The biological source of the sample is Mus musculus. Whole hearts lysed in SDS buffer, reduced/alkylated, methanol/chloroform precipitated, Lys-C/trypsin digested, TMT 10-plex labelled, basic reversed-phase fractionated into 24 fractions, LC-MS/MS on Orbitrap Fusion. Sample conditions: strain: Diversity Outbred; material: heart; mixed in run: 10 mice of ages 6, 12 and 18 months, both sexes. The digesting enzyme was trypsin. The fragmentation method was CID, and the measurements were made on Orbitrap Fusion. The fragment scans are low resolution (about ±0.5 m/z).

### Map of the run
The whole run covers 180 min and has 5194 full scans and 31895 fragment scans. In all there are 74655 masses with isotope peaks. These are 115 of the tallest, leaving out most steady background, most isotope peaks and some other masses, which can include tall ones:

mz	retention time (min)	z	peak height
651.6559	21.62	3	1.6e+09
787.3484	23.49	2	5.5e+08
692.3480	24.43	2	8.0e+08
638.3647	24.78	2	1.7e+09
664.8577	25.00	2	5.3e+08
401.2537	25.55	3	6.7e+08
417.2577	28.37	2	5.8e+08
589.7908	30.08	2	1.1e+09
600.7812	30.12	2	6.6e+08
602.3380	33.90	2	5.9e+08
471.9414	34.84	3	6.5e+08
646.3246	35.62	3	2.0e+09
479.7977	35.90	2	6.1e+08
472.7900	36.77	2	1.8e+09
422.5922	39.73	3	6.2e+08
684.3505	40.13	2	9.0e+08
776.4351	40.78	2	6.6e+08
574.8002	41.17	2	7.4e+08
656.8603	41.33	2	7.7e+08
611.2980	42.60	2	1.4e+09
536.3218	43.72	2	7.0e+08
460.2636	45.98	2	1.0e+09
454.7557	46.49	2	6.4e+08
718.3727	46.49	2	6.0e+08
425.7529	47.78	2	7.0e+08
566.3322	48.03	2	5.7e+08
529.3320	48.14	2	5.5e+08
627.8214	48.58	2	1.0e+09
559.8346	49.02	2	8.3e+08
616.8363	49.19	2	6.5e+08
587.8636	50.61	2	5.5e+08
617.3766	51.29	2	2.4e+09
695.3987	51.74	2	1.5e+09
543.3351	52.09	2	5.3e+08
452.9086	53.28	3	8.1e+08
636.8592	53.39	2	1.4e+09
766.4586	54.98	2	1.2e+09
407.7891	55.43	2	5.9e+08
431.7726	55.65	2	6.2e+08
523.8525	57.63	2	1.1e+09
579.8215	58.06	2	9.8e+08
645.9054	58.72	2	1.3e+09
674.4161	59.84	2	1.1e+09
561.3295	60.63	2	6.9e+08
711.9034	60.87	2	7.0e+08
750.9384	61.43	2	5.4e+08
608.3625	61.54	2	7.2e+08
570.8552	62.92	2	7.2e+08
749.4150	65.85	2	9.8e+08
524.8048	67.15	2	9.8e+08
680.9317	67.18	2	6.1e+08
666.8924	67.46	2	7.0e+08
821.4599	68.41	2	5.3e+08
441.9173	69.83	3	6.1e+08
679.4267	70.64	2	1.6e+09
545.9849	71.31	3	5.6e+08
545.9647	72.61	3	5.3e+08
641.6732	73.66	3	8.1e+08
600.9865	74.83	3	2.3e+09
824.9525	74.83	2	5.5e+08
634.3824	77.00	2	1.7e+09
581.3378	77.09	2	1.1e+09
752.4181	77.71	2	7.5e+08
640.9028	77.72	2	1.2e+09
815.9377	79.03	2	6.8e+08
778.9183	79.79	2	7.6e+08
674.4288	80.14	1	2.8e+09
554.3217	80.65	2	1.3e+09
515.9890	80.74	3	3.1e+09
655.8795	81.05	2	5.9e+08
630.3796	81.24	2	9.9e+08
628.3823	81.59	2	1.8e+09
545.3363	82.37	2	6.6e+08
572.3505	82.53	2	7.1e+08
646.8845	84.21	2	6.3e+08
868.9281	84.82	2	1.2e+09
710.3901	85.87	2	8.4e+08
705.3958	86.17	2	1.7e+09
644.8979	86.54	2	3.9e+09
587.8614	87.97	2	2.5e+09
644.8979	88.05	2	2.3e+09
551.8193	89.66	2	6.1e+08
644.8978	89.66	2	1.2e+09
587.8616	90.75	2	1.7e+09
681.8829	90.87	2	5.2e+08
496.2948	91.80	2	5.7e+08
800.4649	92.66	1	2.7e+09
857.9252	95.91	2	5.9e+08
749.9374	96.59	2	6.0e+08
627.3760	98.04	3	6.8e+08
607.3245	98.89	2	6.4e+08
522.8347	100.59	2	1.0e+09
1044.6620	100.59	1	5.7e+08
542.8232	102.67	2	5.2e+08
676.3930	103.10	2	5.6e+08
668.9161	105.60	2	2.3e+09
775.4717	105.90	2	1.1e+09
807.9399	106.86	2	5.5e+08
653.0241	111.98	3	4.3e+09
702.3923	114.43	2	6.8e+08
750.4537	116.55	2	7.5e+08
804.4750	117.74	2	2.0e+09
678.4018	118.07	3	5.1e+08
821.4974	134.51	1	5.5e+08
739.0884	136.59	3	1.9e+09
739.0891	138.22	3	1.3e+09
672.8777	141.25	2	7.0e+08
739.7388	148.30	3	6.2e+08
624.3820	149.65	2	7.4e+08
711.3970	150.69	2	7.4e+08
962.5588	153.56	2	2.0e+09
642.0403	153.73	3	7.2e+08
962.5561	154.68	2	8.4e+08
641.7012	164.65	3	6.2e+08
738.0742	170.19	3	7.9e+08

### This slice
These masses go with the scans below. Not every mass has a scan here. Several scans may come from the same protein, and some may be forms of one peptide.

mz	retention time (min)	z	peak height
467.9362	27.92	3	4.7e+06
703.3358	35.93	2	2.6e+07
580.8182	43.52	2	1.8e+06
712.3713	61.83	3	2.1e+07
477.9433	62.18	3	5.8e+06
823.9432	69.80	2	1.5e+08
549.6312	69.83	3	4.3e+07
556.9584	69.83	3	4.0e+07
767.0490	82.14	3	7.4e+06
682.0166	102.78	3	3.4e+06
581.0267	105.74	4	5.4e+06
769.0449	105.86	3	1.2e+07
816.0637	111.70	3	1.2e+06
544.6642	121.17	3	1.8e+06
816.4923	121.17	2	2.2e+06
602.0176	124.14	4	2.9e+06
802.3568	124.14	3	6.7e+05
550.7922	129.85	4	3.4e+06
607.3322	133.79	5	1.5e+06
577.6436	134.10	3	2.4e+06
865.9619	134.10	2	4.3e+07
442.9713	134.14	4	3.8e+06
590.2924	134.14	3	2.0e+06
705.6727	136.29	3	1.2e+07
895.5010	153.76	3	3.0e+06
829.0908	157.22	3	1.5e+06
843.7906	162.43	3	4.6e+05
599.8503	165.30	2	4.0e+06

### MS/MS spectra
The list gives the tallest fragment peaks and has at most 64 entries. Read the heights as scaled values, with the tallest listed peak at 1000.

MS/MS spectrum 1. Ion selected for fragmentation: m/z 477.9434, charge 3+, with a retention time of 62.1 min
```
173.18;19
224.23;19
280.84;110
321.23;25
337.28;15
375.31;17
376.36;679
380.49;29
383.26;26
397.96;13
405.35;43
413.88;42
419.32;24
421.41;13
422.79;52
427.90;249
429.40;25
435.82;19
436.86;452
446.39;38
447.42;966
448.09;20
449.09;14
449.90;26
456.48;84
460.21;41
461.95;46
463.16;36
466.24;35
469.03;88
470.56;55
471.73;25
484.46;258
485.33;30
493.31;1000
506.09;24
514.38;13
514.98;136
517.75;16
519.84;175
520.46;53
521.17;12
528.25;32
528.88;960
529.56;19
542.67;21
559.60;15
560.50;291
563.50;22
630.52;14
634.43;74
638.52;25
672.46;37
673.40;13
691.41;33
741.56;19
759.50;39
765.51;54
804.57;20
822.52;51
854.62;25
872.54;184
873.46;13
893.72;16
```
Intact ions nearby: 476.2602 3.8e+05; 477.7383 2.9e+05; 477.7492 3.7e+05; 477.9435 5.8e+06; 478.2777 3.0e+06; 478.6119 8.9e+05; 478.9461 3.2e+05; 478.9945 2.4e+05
Matched peaks:
376.36: y1 +K[+229.1629]
447.42: y2 +A
560.50: y3 +L
280.84: y3^2
672.46: b6
759.50: b7 +S
872.54: b8 +L
436.86: b8^2
493.31: b9^2 +L
528.88: b10^2 +A
429.40: y2-18
427.90: b8-18^2
484.46: b9-18^2
519.84: b10-18^2
673.40: b6 13C
873.46: b8 13C
Suggested sequence: SHQGVYSLLAK[+229.1629]
How sure: 99%
Other candidates: n/a
From: Titin (Ttn, A2ASS6)

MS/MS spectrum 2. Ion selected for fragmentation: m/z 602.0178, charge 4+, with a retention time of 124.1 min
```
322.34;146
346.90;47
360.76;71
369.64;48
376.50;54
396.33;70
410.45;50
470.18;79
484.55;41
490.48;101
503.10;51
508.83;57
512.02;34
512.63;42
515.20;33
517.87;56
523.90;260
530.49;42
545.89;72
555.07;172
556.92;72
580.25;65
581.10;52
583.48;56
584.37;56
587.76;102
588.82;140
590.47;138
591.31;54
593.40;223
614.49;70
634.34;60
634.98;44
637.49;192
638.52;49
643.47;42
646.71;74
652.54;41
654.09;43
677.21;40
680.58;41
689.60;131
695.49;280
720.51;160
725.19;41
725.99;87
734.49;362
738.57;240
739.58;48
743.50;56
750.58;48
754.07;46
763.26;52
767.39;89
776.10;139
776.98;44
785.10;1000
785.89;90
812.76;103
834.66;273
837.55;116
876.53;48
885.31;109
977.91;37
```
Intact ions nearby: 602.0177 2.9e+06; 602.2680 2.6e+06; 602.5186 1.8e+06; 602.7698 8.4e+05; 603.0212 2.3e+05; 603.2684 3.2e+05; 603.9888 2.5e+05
Matched peaks:
322.34: y2 +FR
614.49: y4 +YE
743.50: y5 +E
634.34: y9^2
734.49: y11^2 +SL
785.10: y12^2 +T
834.66: y13^2 +V
885.31: y14^2 +T
490.48: b2 +[+229.1629]-ME
637.49: b3 +F
738.57: b4 +T
837.55: b5 +V
776.10: y12-18^2
720.51: b4-18
638.52: b3 13C
739.58: b4 13C
Suggested sequence: [+229.1629]-MEFTVTSLDENQEYEFR with a calcium ion in place of two protons (+37.947 Da) (unlocalised)
How sure: 90%
Other candidates: n/a
From: Titin (Ttn, A2ASS6)

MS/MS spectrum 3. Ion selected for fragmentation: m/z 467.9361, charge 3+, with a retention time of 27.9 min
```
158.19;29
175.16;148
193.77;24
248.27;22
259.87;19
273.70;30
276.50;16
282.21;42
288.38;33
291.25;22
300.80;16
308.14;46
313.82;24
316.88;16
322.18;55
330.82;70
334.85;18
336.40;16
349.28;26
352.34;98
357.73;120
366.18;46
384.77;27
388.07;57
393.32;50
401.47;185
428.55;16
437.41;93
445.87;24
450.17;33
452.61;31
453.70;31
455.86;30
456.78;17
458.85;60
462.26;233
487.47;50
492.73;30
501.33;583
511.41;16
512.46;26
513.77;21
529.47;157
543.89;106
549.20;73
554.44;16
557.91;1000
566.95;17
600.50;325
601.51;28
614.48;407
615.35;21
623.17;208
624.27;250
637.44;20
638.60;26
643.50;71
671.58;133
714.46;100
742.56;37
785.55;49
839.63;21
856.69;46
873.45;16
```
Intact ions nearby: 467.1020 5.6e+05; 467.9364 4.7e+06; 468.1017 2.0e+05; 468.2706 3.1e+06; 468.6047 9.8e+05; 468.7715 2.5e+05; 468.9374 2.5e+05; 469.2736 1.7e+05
Matched peaks:
175.16: y1 +R
288.38: y2 +I
401.47: y3 +L
529.47: y4 +Q
600.50: y5 +A
671.58: y6 +A
742.56: y7 +A
856.69: y8 +N
437.41: b6^2
501.33: b7^2 +Q
557.91: b8^2 +L
614.48: b9^2 +I
158.19: y1-17
512.46: y4-17
643.50: b3-17
714.46: b4-17
462.26: prec-18^3
601.51: y5 13C
Suggested sequence: [+229.1629]-RC[+57.0215]NAAAQLIR
How sure: 99%
Other candidates: n/a
From: Titin (Ttn, A2ASS6)

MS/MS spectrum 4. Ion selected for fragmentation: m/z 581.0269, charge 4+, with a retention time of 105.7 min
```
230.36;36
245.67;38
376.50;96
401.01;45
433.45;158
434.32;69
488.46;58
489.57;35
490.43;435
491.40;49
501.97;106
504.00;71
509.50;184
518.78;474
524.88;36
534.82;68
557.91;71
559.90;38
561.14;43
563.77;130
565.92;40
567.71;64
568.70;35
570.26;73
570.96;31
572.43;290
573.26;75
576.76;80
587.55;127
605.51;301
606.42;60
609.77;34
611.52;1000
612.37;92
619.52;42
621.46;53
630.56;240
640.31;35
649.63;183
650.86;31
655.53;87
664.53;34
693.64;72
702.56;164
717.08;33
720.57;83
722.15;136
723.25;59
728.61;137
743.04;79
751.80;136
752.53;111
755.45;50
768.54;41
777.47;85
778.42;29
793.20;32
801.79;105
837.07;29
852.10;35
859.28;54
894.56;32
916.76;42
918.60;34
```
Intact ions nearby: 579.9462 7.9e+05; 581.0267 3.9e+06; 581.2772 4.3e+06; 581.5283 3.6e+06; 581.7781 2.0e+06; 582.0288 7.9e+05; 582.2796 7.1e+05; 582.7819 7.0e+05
Matched peaks:
376.50: y1 +K[+229.1629]
433.45: y2 +G
490.43: y3 +G
605.51: y4 +D
768.54: y5 +Y
751.80: y11^2
801.79: y12^2 +V
852.10: y13^2 +T
488.46: b2 +[+229.1629]-EE
619.52: b3 +M
720.57: b4 +T
918.60: b6 +VV
777.47: b11^2
587.55: y4-18
702.56: y10^2 or b4-18
576.76: prec-18^4
491.40: y3 13C
606.42: y4 13C
Suggested sequence: [+229.1629]-EEMTVVWNAPEYDGGK[+229.1629], carrying a calcium ion in place of two protons (+37.947 Da) at an undetermined site
How sure: 90%
Other candidates: n/a
From: Titin (Ttn, A2ASS6)

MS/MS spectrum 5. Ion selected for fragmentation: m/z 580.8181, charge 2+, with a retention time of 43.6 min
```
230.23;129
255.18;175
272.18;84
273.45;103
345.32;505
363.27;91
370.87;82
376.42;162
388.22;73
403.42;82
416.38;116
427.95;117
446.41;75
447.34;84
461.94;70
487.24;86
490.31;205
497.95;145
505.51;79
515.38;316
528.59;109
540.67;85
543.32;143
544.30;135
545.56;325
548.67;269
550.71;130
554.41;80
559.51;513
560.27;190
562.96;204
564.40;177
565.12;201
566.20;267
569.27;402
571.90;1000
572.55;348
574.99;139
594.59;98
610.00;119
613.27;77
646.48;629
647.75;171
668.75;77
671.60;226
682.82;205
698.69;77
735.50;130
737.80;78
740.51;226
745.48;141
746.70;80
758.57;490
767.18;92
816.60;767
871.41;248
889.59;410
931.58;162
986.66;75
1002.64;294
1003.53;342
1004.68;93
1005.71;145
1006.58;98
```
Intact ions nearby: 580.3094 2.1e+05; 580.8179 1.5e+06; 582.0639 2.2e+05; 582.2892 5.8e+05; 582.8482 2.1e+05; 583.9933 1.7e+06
Matched peaks:
272.18: y2 +PR
403.42: y3 +M
490.31: y4 +S
646.48: y6 +GV
745.48: y7 +V
816.60: y8 +A
345.32: b1 +[+229.1629]-N[+0.9840]
416.38: b2 +A
515.38: b3 +V
671.60: b5 +GV
758.57: b6 +S
889.59: b7 +M
986.66: b8 +P
554.41: b4-18
740.51: b6-18
388.22: a2
571.90: prec-18^2
Suggested sequence: [+229.1629]-N[+0.9840]AVGVSMPR
How sure: 99%
Other candidates: n/a
From: Titin (Ttn, A2ASS6)

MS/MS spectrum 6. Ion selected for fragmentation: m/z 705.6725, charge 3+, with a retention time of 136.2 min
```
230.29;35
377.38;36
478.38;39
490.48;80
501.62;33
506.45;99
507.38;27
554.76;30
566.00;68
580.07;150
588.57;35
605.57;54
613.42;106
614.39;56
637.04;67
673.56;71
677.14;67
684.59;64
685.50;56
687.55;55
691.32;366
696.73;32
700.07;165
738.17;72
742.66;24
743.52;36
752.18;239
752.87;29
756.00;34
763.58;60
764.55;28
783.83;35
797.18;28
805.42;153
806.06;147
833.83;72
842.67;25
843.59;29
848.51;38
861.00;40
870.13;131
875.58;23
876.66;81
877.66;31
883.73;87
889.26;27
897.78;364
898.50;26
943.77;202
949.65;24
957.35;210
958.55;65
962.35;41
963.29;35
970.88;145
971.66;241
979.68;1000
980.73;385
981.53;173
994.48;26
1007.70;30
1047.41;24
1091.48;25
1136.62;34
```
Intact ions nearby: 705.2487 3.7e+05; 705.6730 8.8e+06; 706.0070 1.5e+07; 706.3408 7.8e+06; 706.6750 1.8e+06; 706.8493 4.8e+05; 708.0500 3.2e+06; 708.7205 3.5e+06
Matched peaks: -
Suggested sequence: unknown

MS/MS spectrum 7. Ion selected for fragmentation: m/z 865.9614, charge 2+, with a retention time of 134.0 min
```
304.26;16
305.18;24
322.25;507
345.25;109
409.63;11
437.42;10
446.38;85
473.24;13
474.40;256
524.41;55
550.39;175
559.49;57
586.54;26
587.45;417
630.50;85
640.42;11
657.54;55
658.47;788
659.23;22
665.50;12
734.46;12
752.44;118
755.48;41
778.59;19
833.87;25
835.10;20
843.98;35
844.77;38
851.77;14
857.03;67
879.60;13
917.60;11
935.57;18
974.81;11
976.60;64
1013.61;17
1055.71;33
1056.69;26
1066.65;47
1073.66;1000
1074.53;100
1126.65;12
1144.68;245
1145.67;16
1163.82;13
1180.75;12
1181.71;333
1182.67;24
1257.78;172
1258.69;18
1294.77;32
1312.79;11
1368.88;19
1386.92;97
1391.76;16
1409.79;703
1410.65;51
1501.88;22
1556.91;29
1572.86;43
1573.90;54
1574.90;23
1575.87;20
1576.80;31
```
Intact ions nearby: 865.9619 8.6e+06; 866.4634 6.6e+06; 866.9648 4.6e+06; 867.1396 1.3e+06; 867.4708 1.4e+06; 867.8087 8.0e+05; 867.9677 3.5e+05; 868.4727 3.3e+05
Matched peaks:
322.25: y2 +FR
550.39: y4 +LD
976.60: y8
1073.66: y9 +P
1144.68: y10 +A
1257.78: y11 +L
1386.92: y12 +E
345.25: b1 +[+229.1629]-D
474.40: b2 +E
587.45: b3 +L
658.47: b4 +A
755.48: b5 +P
1066.65: b8 +PTL
1181.71: b9 +D
1294.77: b10 +L
1409.79: b11 +D
1556.91: b12 +F
305.18: y2-17
1055.71: y9-18
1126.65: y10-18
640.42: b4-18
935.57: b7-18
1391.76: b11-18
446.38: a2
559.49: a3
630.50: a4
857.03: prec-18^2
1074.53: y9 13C
1145.67: y10 13C
1182.67: b9 13C
1258.69: y11 13C
1410.65: b11 13C
Suggested sequence: [+229.1629]-DELAPPTLDLDFR
How sure: 99%
Other candidates: n/a
From: Titin (Ttn, A2ASS6)

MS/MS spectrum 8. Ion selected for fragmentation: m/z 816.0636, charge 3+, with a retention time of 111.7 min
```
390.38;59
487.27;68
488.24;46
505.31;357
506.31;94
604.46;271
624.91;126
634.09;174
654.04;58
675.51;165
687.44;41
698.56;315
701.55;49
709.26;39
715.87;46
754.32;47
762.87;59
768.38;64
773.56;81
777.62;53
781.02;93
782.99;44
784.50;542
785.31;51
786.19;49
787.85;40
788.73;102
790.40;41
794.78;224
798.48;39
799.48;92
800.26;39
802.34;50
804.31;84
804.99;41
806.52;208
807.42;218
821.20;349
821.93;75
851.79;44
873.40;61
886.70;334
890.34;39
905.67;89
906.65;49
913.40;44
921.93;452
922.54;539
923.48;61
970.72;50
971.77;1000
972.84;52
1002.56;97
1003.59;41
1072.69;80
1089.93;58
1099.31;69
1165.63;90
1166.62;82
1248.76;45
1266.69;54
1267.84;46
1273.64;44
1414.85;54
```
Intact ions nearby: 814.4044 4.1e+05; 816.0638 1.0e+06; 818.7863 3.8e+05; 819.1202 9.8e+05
Matched peaks:
390.38: y4
505.31: y5 +N[+0.9840]
604.46: y6 +V
675.51: y7 +A
806.52: y8 +M
905.67: y9 +V
687.44: b4
1002.56: b7 +GEE
1165.63: b8 +Y
1266.69: b9 +T
634.09: b9^2
821.20: b12^2 +FQV
886.70: b13^2 +M
921.93: b14^2 +A
971.77: b15^2 +V
1072.69: b17^2 +N[+0.9840]S
487.27: y5-18
1248.76: b9-18
698.56: b10-18^2
506.31: y5 13C
906.65: y9 13C
1003.59: b7 13C
1166.62: b8 13C
1267.84: b9 13C
Suggested sequence: [+229.1629]-NLTEGEEYTFQVMAVN[+0.9840]SAGR
How sure: 95%
Other candidates: n/a
From: Titin (Ttn, A2ASS6)

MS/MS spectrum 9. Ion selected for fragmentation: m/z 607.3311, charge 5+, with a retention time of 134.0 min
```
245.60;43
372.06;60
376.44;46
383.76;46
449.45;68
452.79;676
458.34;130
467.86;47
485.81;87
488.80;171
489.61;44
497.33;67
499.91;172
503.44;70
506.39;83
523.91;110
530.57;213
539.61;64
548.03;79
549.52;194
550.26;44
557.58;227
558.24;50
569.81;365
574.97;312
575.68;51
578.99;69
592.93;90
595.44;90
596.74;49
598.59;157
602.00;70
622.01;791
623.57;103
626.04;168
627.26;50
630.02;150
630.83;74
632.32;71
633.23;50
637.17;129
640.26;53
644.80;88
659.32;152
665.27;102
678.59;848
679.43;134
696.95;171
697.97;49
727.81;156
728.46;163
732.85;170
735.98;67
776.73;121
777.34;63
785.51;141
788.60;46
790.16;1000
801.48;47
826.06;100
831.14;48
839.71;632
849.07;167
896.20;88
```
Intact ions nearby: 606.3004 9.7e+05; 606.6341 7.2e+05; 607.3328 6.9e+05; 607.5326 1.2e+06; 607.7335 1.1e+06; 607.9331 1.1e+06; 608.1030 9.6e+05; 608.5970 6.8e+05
Matched peaks:
376.44: y1 +K[+229.1629]
499.91: y6^2
557.58: y7^2 +D
622.01: y8^2 +E
678.59: y9^2 +L
452.79: y9^3
485.81: y10^3 +V
785.51: y11^2 +D
458.34: b2 +[+229.1629]-ID
574.97: b5^2 +WFK[+229.1629]
696.95: b7^2 +DE
790.16: b9^2 +AD
839.71: b10^2 +V
896.20: b11^2 +L
849.07: b17^3
727.81: y10^2 or y4
Suggested sequence: [+229.1629]-IDWFK[+229.1629]DEADVLEDDRTHIK[+229.1629]
How sure: 99%
Other candidates: n/a
From: Titin (Ttn, A2ASS6)

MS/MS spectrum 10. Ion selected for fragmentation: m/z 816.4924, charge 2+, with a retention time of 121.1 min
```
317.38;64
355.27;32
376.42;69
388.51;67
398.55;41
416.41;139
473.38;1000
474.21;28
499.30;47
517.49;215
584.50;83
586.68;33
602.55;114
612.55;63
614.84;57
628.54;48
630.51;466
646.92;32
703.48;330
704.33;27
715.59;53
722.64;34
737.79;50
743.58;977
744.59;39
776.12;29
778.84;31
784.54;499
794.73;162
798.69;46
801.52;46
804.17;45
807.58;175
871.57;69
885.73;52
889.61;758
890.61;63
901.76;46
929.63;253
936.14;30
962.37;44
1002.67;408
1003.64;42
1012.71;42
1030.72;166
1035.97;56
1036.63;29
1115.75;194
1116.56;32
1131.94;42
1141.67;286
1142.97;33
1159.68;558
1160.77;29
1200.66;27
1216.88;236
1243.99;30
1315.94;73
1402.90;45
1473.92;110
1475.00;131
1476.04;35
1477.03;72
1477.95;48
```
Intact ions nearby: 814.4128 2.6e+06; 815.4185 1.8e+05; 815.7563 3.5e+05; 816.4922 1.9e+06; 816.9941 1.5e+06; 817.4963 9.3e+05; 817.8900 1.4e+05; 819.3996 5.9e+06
Matched peaks:
376.42: y1 +K[+229.1629]
473.38: y2 +P
703.48: y4 +TE
889.61: y5 +W
1002.67: y6 +I
1115.75: y7 +L
1216.88: y8 +T
1315.94: y9 +V
317.38: b1 +[+229.1629]-S
416.41: b2 +V
517.49: b3 +T
630.51: b4 +L
743.58: b5 +I
929.63: b6 +W
1030.72: b7 +T
1159.68: b8 +E
584.50: y3-18
871.57: y5-18
612.55: b4-18
1012.71: b7-18
1141.67: b8-18
388.51: a2
715.59: a5
901.76: a6
602.55: y3 or a4
807.58: prec-18^2
474.21: y2 13C
704.33: y4 13C
744.59: b5 13C
890.61: y5 13C
1003.64: y6 13C
1116.56: y7 13C
1160.77: b8 13C
Suggested sequence: [+229.1629]-SVTLIWTEPK[+229.1629]
How sure: 99%
Other candidates: n/a
From: Titin (Ttn, A2ASS6)

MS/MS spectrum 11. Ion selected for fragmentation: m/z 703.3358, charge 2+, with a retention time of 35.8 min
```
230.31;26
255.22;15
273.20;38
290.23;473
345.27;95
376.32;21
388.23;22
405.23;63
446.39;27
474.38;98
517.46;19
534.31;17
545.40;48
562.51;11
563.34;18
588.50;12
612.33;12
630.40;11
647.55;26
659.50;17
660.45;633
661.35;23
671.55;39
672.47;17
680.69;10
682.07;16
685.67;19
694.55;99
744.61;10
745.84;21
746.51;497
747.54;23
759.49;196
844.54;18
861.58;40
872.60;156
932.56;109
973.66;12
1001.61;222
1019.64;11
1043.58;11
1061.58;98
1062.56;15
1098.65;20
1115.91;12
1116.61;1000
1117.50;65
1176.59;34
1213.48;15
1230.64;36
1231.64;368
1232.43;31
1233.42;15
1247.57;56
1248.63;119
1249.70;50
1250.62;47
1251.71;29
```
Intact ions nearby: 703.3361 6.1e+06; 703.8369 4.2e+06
Matched peaks:
290.23: y2 +DR
405.23: y3 +D
534.31: y4 +E
647.55: y5 +L
746.51: y6 +V
861.58: y7 +D
932.56: y8 +A
1061.58: y9 +E
345.27: b1 +[+229.1629]-D
474.38: b2 +E
545.40: b3 +A
660.45: b4 +D
759.49: b5 +V
872.60: b6 +L
1001.61: b7 +E
1116.61: b8 +D
1231.64: b9 +D
273.20: y2-17
388.23: y3-17
1098.65: b8-18
446.39: a2
694.55: prec-18^2
661.35: b4 13C
747.54: y6 13C
1062.56: y9 13C
1117.50: b8 13C
Suggested sequence: [+229.1629]-DEADVLEDDR
How sure: 99%
Other candidates: n/a
From: Titin (Ttn, A2ASS6)

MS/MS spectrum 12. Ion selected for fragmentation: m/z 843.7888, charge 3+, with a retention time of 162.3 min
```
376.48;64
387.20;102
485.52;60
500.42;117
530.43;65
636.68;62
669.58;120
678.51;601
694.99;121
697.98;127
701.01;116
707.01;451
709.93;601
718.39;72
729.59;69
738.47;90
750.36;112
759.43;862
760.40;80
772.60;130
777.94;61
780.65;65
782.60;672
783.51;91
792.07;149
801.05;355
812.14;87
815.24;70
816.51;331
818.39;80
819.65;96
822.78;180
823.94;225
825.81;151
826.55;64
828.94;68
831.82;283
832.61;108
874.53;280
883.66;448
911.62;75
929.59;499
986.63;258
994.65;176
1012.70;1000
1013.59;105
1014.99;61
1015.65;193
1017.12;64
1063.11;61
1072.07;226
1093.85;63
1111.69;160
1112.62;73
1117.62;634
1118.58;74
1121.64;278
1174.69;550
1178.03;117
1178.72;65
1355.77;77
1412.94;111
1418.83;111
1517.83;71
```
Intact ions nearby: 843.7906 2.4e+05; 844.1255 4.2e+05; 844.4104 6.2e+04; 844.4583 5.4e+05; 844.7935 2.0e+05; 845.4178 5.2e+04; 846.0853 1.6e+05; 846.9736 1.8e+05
Matched peaks:
387.20: y3 +VIR
500.42: y4 +L
782.60: y7 +PNA
883.66: y8 +T
1012.70: y9 +E
1111.69: y10 +V
1355.77: y12 +PF
678.51: y12^2
1412.94: y13 +G
707.01: y13^2
772.60: y14^2 +M
801.05: y15^2 +G
485.52: b3 +[+229.1629]-IAA
729.59: b5 +EN[+0.9840]
816.51: b6 +S
929.59: b7 +I
986.63: b8 +G
1117.62: b9 +M
1174.69: b10 +G
636.68: b11^2 +P
1418.83: b12 +F
709.93: b12^2
1517.83: b13 +V
759.43: b13^2
823.94: b14^2 +E
874.53: b15^2 +T
1015.65: b18^2 +PNA
1072.07: b19^2 +L
1121.64: b20^2 +V
1178.03: b21^2 +I
994.65: y9-18
669.58: y12-18^2
697.98: y13-18^2
792.07: y15-18^2
911.62: b7-18
701.01: b12-18^2
815.24: b14-18^2
1063.11: b19-18^2
783.51: y7 13C
1013.59: y9 13C
1118.58: b9 13C
Suggested sequence: [+229.1629]-IAAEN[+0.9840]SIGMGPFVETPNALVIR
How sure: 95%
Other candidates: n/a
From: Titin (Ttn, A2ASS6)

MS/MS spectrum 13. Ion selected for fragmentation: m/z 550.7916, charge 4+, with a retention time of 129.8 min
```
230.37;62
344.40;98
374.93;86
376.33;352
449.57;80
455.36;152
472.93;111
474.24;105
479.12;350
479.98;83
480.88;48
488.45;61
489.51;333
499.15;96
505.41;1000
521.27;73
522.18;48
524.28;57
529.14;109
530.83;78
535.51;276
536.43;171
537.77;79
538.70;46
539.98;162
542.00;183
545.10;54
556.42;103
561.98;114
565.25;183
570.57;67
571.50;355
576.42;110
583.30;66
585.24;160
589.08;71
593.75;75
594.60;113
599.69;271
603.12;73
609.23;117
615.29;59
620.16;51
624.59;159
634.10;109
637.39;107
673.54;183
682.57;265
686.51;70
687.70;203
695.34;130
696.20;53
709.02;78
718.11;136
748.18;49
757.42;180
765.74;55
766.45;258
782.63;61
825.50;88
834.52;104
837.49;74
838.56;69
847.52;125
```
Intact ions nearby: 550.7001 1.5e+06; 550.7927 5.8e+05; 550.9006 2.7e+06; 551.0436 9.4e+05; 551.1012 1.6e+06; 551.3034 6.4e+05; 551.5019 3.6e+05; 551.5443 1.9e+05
Matched peaks:
376.33: y1 +K[+229.1629]
489.51: y2 +I
687.70: y4 +PT
344.40: y4^2
634.10: y9^2
682.57: y10^2 +P
718.11: y11^2 +A
782.63: y12^2 +E
474.24: b2 +[+229.1629]-DE
637.39: b3 +Y
766.45: b4 +E
837.49: b5 +A
624.59: b9^2
757.42: b11^2 +LD[+37.9469]
847.52: b13-18^2
Suggested sequence: [+229.1629]-DEYEAPTIVLDPTIK[+229.1629] with a calcium ion in place of two protons (+37.947 Da) (unlocalised)
How sure: 90%
Other candidates: n/a
From: Titin (Ttn, A2ASS6)

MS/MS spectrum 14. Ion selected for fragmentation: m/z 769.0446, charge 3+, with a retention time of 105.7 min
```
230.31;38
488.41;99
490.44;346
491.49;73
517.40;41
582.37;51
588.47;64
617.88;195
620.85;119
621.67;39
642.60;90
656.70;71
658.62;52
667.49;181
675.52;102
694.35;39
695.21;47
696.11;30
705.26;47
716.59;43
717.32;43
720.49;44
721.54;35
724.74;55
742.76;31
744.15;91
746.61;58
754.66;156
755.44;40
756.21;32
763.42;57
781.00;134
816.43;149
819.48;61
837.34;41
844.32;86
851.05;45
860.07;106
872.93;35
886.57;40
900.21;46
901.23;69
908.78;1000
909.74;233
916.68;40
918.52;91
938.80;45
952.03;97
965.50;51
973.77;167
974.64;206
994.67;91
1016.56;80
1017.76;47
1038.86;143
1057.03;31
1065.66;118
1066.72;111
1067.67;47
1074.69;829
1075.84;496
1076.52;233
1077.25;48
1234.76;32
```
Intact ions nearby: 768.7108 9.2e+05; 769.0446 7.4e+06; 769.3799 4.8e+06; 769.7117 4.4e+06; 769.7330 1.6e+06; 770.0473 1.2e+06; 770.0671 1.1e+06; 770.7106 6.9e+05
Compared with scan 4, the neutral mass is about 15.97 Da lighter. The peaks in common include scan 4's b2, b4, b6 and y3. Moved by the same mass, divided by the ion's charge: scan 4's y11^2 to 744.15, y13^2 to 844.32.
Matched peaks:
490.44: y3 +GGK[+229.1629]
1016.56: y7
744.15: y11^2
844.32: y13^2 +TV
488.41: b2 +[+229.1629]-EE
720.49: b4 +MT
819.48: b5 +V
918.52: b6 +V
851.05: b12^2
908.78: b13^2 +D
588.47: y4-17
491.49: y3 13C
Suggested sequence: [+229.1629]-EEMTVVWNAPEYDGGK[+229.1629] plus a sodium ion in place of a proton (+21.982 Da), site not determined
How sure: 90%
Other candidates: n/a
From: Titin (Ttn, A2ASS6)

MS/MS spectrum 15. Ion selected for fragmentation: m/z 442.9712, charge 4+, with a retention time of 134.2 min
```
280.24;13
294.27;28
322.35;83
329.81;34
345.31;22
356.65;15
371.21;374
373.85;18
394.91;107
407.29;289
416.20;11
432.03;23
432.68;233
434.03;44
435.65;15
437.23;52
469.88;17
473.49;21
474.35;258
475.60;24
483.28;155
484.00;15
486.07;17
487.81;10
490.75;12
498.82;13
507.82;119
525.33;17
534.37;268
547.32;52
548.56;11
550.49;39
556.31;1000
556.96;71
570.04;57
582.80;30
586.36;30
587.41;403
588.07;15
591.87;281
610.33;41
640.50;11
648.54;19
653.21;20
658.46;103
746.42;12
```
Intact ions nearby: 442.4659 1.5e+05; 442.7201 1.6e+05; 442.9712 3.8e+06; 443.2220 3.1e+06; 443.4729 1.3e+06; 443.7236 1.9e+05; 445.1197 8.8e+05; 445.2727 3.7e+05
Relative to scan 7, the neutral mass is about 37.95 Da heavier. Recurring here: that scan's b1, b2, b3, b4, y2 and y4.
Matched peaks:
322.35: y2 +FR
437.23: y3 +D
550.49: y4 +L
507.82: y8^2
556.31: y9^2 +P
591.87: y10^2 +A
345.31: b1 +[+229.1629]-D
474.35: b2 +E
587.41: b3 +L
658.46: b4 +A
610.33: b9^2
547.32: y9-18^2
Suggested sequence: [+229.1629]-DELAPPTLDLDFR, carrying a calcium ion in place of two protons (+37.947 Da) at an undetermined site
How sure: 90%
Other candidates: n/a
From: Titin (Ttn, A2ASS6)

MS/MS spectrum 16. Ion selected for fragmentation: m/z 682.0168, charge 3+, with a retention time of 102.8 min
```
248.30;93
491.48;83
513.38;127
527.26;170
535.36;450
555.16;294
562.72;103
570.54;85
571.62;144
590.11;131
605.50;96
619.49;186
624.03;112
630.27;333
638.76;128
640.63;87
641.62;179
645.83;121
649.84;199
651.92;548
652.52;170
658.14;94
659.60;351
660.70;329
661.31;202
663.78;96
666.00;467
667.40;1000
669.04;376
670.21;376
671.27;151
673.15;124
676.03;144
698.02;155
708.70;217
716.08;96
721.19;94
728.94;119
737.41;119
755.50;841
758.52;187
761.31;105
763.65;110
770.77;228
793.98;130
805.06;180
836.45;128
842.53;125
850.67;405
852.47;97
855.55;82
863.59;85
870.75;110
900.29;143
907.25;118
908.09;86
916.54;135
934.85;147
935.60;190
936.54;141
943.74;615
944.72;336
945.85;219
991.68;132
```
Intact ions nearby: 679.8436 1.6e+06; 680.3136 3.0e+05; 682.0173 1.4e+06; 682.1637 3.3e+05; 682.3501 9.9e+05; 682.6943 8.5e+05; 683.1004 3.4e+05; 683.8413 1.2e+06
Matched peaks: -
Suggested sequence: no confident match

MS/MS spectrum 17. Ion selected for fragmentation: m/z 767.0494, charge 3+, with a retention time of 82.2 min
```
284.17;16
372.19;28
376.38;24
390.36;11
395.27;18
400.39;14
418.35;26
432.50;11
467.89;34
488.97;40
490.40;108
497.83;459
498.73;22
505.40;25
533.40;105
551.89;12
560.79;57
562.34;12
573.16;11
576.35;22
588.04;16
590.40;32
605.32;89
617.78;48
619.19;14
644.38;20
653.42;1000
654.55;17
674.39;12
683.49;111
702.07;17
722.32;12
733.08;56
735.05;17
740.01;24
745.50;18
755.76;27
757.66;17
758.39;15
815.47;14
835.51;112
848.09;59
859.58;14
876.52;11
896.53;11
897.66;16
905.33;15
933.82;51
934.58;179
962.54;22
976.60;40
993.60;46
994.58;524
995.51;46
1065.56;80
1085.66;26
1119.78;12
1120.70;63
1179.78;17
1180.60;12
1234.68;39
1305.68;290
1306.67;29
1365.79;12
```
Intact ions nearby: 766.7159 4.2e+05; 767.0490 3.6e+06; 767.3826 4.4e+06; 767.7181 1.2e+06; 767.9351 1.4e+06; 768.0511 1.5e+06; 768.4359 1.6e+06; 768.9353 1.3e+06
Against scan 4, the neutral mass is about 21.95 Da lighter. Shared peaks include scan 4's y1, y3 and y4.
Matched peaks:
376.38: y1 +K[+229.1629]
490.40: y3 +GG
605.32: y4 +D
994.58: y7 +PEY
497.83: y7^2
1065.56: y8 +A
533.40: y8^2
590.40: y9^2 +N
683.49: y10^2 +W
733.08: y11^2 +V
835.51: b5
934.58: b6 +V
1120.70: b7 +W
1234.68: b8 +N
617.78: b8^2
1305.68: b9 +A
653.42: b9^2
848.09: b12^2 +PEY
976.60: y7-18
995.51: y7 13C
1306.67: b9 13C
Suggested sequence: [+229.1629]-EEM[+15.9949]TVVWNAPEYDGGK[+229.1629]
How sure: 99%
Other candidates: n/a
From: Titin (Ttn, A2ASS6)

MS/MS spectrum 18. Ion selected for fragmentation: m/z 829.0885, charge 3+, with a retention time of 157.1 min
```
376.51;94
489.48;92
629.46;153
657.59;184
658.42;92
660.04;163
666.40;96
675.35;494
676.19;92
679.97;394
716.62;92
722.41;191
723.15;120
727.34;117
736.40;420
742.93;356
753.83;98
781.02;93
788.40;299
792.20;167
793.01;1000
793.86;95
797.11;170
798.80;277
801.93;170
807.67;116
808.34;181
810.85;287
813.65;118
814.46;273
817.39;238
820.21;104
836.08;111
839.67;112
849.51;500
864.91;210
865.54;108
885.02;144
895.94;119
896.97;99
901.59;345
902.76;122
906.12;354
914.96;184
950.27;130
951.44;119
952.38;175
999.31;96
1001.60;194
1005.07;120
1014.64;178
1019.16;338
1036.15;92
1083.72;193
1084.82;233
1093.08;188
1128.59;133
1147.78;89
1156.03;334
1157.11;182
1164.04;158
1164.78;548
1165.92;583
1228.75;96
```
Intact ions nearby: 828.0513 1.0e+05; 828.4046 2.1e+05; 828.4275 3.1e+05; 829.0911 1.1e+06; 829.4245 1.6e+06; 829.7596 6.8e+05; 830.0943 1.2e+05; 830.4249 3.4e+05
Matched peaks: -
Suggested sequence: none found

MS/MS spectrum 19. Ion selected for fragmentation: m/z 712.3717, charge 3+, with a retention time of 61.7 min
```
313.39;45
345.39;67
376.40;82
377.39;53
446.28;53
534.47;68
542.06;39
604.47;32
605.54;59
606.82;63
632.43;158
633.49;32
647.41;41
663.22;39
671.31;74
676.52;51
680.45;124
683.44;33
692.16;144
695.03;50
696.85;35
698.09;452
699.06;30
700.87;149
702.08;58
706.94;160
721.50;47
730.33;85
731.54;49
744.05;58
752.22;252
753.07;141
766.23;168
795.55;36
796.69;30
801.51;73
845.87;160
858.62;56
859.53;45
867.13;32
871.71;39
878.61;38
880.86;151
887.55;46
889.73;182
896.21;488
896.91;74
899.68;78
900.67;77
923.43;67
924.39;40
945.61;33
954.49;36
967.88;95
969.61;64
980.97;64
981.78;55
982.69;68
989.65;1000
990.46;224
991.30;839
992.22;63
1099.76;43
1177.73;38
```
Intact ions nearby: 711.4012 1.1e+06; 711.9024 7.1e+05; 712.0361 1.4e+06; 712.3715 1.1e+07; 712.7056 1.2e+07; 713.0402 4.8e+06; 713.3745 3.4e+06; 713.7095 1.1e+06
Matched peaks: -
Suggested sequence: unassigned

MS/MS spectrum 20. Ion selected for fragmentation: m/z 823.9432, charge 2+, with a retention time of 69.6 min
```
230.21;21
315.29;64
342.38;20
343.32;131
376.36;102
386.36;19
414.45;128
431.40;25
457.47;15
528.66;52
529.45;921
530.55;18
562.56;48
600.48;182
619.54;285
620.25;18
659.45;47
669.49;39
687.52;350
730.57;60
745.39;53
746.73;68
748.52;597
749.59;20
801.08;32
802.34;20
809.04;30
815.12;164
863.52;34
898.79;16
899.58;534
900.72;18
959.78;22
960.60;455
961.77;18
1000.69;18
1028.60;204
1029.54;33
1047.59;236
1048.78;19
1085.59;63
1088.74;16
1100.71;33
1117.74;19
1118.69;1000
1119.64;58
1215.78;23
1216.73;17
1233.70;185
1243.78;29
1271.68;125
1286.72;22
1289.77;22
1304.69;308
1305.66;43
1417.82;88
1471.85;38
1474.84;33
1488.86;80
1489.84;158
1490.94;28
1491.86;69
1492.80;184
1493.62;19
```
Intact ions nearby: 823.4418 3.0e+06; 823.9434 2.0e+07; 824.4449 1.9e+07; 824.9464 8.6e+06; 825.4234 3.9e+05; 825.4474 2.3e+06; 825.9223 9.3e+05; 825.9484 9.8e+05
Matched peaks:
376.36: y1 +K[+229.1629]
562.56: y2 +W
619.54: y3 +G
748.52: y4 +E
863.52: y5 +D
960.60: y6 +P
1047.59: y7 +S
1118.69: y8 +A
1233.70: y9 +D
1304.69: y10 +A
343.32: b1 +[+229.1629]-I
414.45: b2 +A
529.45: b3 +D
600.48: b4 +A
687.52: b5 +S
899.58: b7 +PD
1028.60: b8 +E
1085.59: b9 +G
1271.68: b10 +W
730.57: y4-18
1100.71: y8-18
1215.78: y9-18
1286.72: y10-18
669.49: b5-18
315.29: a1
386.36: a2
659.45: a5
1243.78: a10
815.12: prec-18^2
530.55: b3 13C
749.59: y4 13C
900.72: b7 13C
961.77: y6 13C
1048.78: y7 13C
1119.64: y8 13C
1305.66: y10 13C
Suggested sequence: [+229.1629]-IADASPDEGWK[+229.1629]
How sure: 99%
Other candidates: n/a
From: Titin (Ttn, A2ASS6)

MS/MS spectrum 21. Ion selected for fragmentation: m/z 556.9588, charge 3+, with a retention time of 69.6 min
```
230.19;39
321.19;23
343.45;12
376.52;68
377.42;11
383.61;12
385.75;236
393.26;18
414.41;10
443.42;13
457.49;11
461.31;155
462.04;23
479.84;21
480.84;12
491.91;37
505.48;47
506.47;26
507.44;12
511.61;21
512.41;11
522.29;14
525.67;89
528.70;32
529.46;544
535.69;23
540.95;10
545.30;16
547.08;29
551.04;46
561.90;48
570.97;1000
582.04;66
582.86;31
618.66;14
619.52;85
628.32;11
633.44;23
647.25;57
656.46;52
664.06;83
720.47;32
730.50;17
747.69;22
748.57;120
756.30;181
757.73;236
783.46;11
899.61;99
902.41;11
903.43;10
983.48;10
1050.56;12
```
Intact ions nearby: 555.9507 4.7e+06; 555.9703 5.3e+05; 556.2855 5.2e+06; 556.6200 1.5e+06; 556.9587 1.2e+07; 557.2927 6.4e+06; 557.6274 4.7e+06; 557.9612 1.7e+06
Relative to scan 20, the neutral mass is about 21.98 Da heavier. Recurring here: that scan's b3, b7, y1 and y3.
Matched peaks:
376.52: y1 +K[+229.1629]
619.52: y3 +GW
385.75: y4^2 +E[+21.9819]
491.91: y6^2 +PD
570.97: y8^2 +AS
664.06: y10^2 +AD
529.46: b3 +[+229.1629]-IAD
899.61: b7
525.67: b8^2 +E[+21.9819]
561.90: y8-18^2
551.04: prec-18^3
377.42: y1 13C
Suggested sequence: [+229.1629]-IADASPDEGWK[+229.1629] with a sodium ion in place of a proton (+21.982 Da) (unlocalised)
How sure: 90%
Other candidates: n/a
From: Titin (Ttn, A2ASS6)

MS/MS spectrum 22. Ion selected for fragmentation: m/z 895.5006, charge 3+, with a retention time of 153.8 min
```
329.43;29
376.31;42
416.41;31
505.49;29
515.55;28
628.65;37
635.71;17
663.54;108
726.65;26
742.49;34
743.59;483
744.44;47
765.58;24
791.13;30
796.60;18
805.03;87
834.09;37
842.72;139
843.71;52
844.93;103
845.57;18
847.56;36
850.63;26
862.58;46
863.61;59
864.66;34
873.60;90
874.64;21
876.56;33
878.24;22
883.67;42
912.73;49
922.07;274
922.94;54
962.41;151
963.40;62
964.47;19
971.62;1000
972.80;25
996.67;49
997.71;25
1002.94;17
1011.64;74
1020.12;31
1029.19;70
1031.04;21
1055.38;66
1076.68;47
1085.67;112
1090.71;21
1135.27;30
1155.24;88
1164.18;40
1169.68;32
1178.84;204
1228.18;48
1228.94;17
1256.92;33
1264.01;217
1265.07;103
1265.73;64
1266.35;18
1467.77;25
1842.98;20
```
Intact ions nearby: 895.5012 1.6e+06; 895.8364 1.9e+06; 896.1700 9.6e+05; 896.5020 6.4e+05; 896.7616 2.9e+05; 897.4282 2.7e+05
Matched peaks:
376.31: y1 +K[+229.1629]
505.49: y2 +E
663.54: y4 +SA
876.56: y6 +NV
1076.68: y8 +IS
844.93: y14^2
873.60: y15^2 +G
922.07: y16^2 +P
971.62: y17^2 +V
1029.19: y18^2 +D
1085.67: y19^2 +L
1135.27: y20^2 +V
1178.84: y21^2 +S
329.43: b1 +[+229.1629]-V
416.41: b2 +S
515.55: b3 +V
628.65: b4 +L
743.59: b5 +D
842.72: b6 +V
996.67: b8 +PG
805.03: b14^2
962.41: b17^2 +ISN
1011.64: b18^2 +V
1055.38: b19^2 +S
1090.71: b20^2 +A
1155.24: b21^2 +E
1020.12: y18-18^2
744.44: b5 13C
843.71: b6 13C
997.71: b8 13C
Suggested sequence: [+229.1629]-VSVLDVPGPPGPIEISNVSAEK[+229.1629], carrying a sodium ion in place of a proton (+21.982 Da) at an undetermined site
How sure: 90%
Other candidates: n/a
From: Titin (Ttn, A2ASS6)

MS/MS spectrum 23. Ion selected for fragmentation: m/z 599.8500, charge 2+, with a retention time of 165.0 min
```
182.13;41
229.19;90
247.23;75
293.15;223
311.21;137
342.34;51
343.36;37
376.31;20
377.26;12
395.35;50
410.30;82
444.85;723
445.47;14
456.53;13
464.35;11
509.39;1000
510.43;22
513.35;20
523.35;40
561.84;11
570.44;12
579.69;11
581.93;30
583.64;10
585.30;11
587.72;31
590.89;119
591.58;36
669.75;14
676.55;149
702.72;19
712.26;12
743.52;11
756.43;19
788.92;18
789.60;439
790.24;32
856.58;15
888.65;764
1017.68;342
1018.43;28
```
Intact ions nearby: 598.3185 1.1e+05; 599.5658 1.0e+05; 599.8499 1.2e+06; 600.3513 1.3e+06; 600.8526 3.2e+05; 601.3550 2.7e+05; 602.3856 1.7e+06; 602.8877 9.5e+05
Matched peaks:
182.13: y1 +Y
311.21: y2 +E
410.30: y3 +V
523.35: y4 +I
343.36: b1 +[+229.1629]-I
513.35: b3 +LG
676.55: b4 +Y
789.60: b5 +I
888.65: b6 +V
1017.68: b7 +E
293.15: y2-18
590.89: prec-18^2
Suggested sequence: [+229.1629]-ILGYIVEY
How sure: 99%
Other candidates: n/a
From: Titin (Ttn, A2ASS6)

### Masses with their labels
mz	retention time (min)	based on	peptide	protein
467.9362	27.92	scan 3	[+229.1629]-RC[+57.0215]NAAAQLIR	Ttn
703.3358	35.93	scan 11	[+229.1629]-DEADVLEDDR	Ttn
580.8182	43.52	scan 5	[+229.1629]-N[+0.9840]AVGVSMPR	Ttn
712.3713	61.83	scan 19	not assigned	-
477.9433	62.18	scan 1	SHQGVYSLLAK[+229.1629]	Ttn
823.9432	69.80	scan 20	[+229.1629]-IADASPDEGWK[+229.1629]	Ttn
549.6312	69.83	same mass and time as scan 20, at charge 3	[+229.1629]-IADASPDEGWK[+229.1629]	Ttn
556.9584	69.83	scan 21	[+229.1629]-IADASPDEGWK[+229.1629] with a sodium ion in place of a proton (+21.982 Da) (unlocalised)	Ttn
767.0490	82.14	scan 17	[+229.1629]-EEM[+15.9949]TVVWNAPEYDGGK[+229.1629]	Ttn
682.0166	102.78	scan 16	not assigned	-
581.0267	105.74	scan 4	[+229.1629]-EEMTVVWNAPEYDGGK[+229.1629] + a calcium ion in place of two protons (+37.947 Da) (site open)	Ttn
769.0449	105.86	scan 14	[+229.1629]-EEMTVVWNAPEYDGGK[+229.1629] plus a sodium ion in place of a proton (+21.982 Da), site not determined	Ttn
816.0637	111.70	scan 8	[+229.1629]-NLTEGEEYTFQVMAVN[+0.9840]SAGR	Ttn
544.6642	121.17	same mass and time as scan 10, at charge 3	[+229.1629]-SVTLIWTEPK[+229.1629]	Ttn
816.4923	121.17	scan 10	[+229.1629]-SVTLIWTEPK[+229.1629]	Ttn
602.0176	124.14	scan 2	[+229.1629]-MEFTVTSLDENQEYEFR, carrying a calcium ion in place of two protons (+37.947 Da) at an undetermined site	Ttn
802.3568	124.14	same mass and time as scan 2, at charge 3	[+229.1629]-MEFTVTSLDENQEYEFR, carrying a calcium ion in place of two protons (+37.947 Da) at an undetermined site	Ttn
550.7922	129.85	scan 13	[+229.1629]-DEYEAPTIVLDPTIK[+229.1629] plus a calcium ion in place of two protons (+37.947 Da), site not determined	Ttn
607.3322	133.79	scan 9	[+229.1629]-IDWFK[+229.1629]DEADVLEDDRTHIK[+229.1629]	Ttn
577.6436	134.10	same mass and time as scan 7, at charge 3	[+229.1629]-DELAPPTLDLDFR	Ttn
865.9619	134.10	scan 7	[+229.1629]-DELAPPTLDLDFR	Ttn
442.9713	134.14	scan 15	[+229.1629]-DELAPPTLDLDFR + a calcium ion in place of two protons (+37.947 Da) (site open)	Ttn
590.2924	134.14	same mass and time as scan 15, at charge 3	[+229.1629]-DELAPPTLDLDFR, carrying a calcium ion in place of two protons (+37.947 Da) at an undetermined site	Ttn
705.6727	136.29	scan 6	not assigned	-
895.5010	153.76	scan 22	[+229.1629]-VSVLDVPGPPGPIEISNVSAEK[+229.1629] + a sodium ion in place of a proton (+21.982 Da) (site open)	Ttn
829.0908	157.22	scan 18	not assigned	-
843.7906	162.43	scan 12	[+229.1629]-IAAEN[+0.9840]SIGMGPFVETPNALVIR	Ttn
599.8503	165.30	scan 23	[+229.1629]-ILGYIVEY	Ttn

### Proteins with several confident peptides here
- Scans 1, 2, 3, 4, 5, 7, 8, 9, 10, 11, 12, 13, 14, 15, 17, 20, 21, 22 and 23: 15 peptides of Titin (Ttn, A2ASS6). These scans cover residues 18377-18387, 18479-18500, 18602-18614, 18639-18657, 18933-18940, 20199-20214, 20328-20365, 20666-20674, 22078-22087, 22160-22174, 22256-22277 and 22815-22834 of its 35213 residues.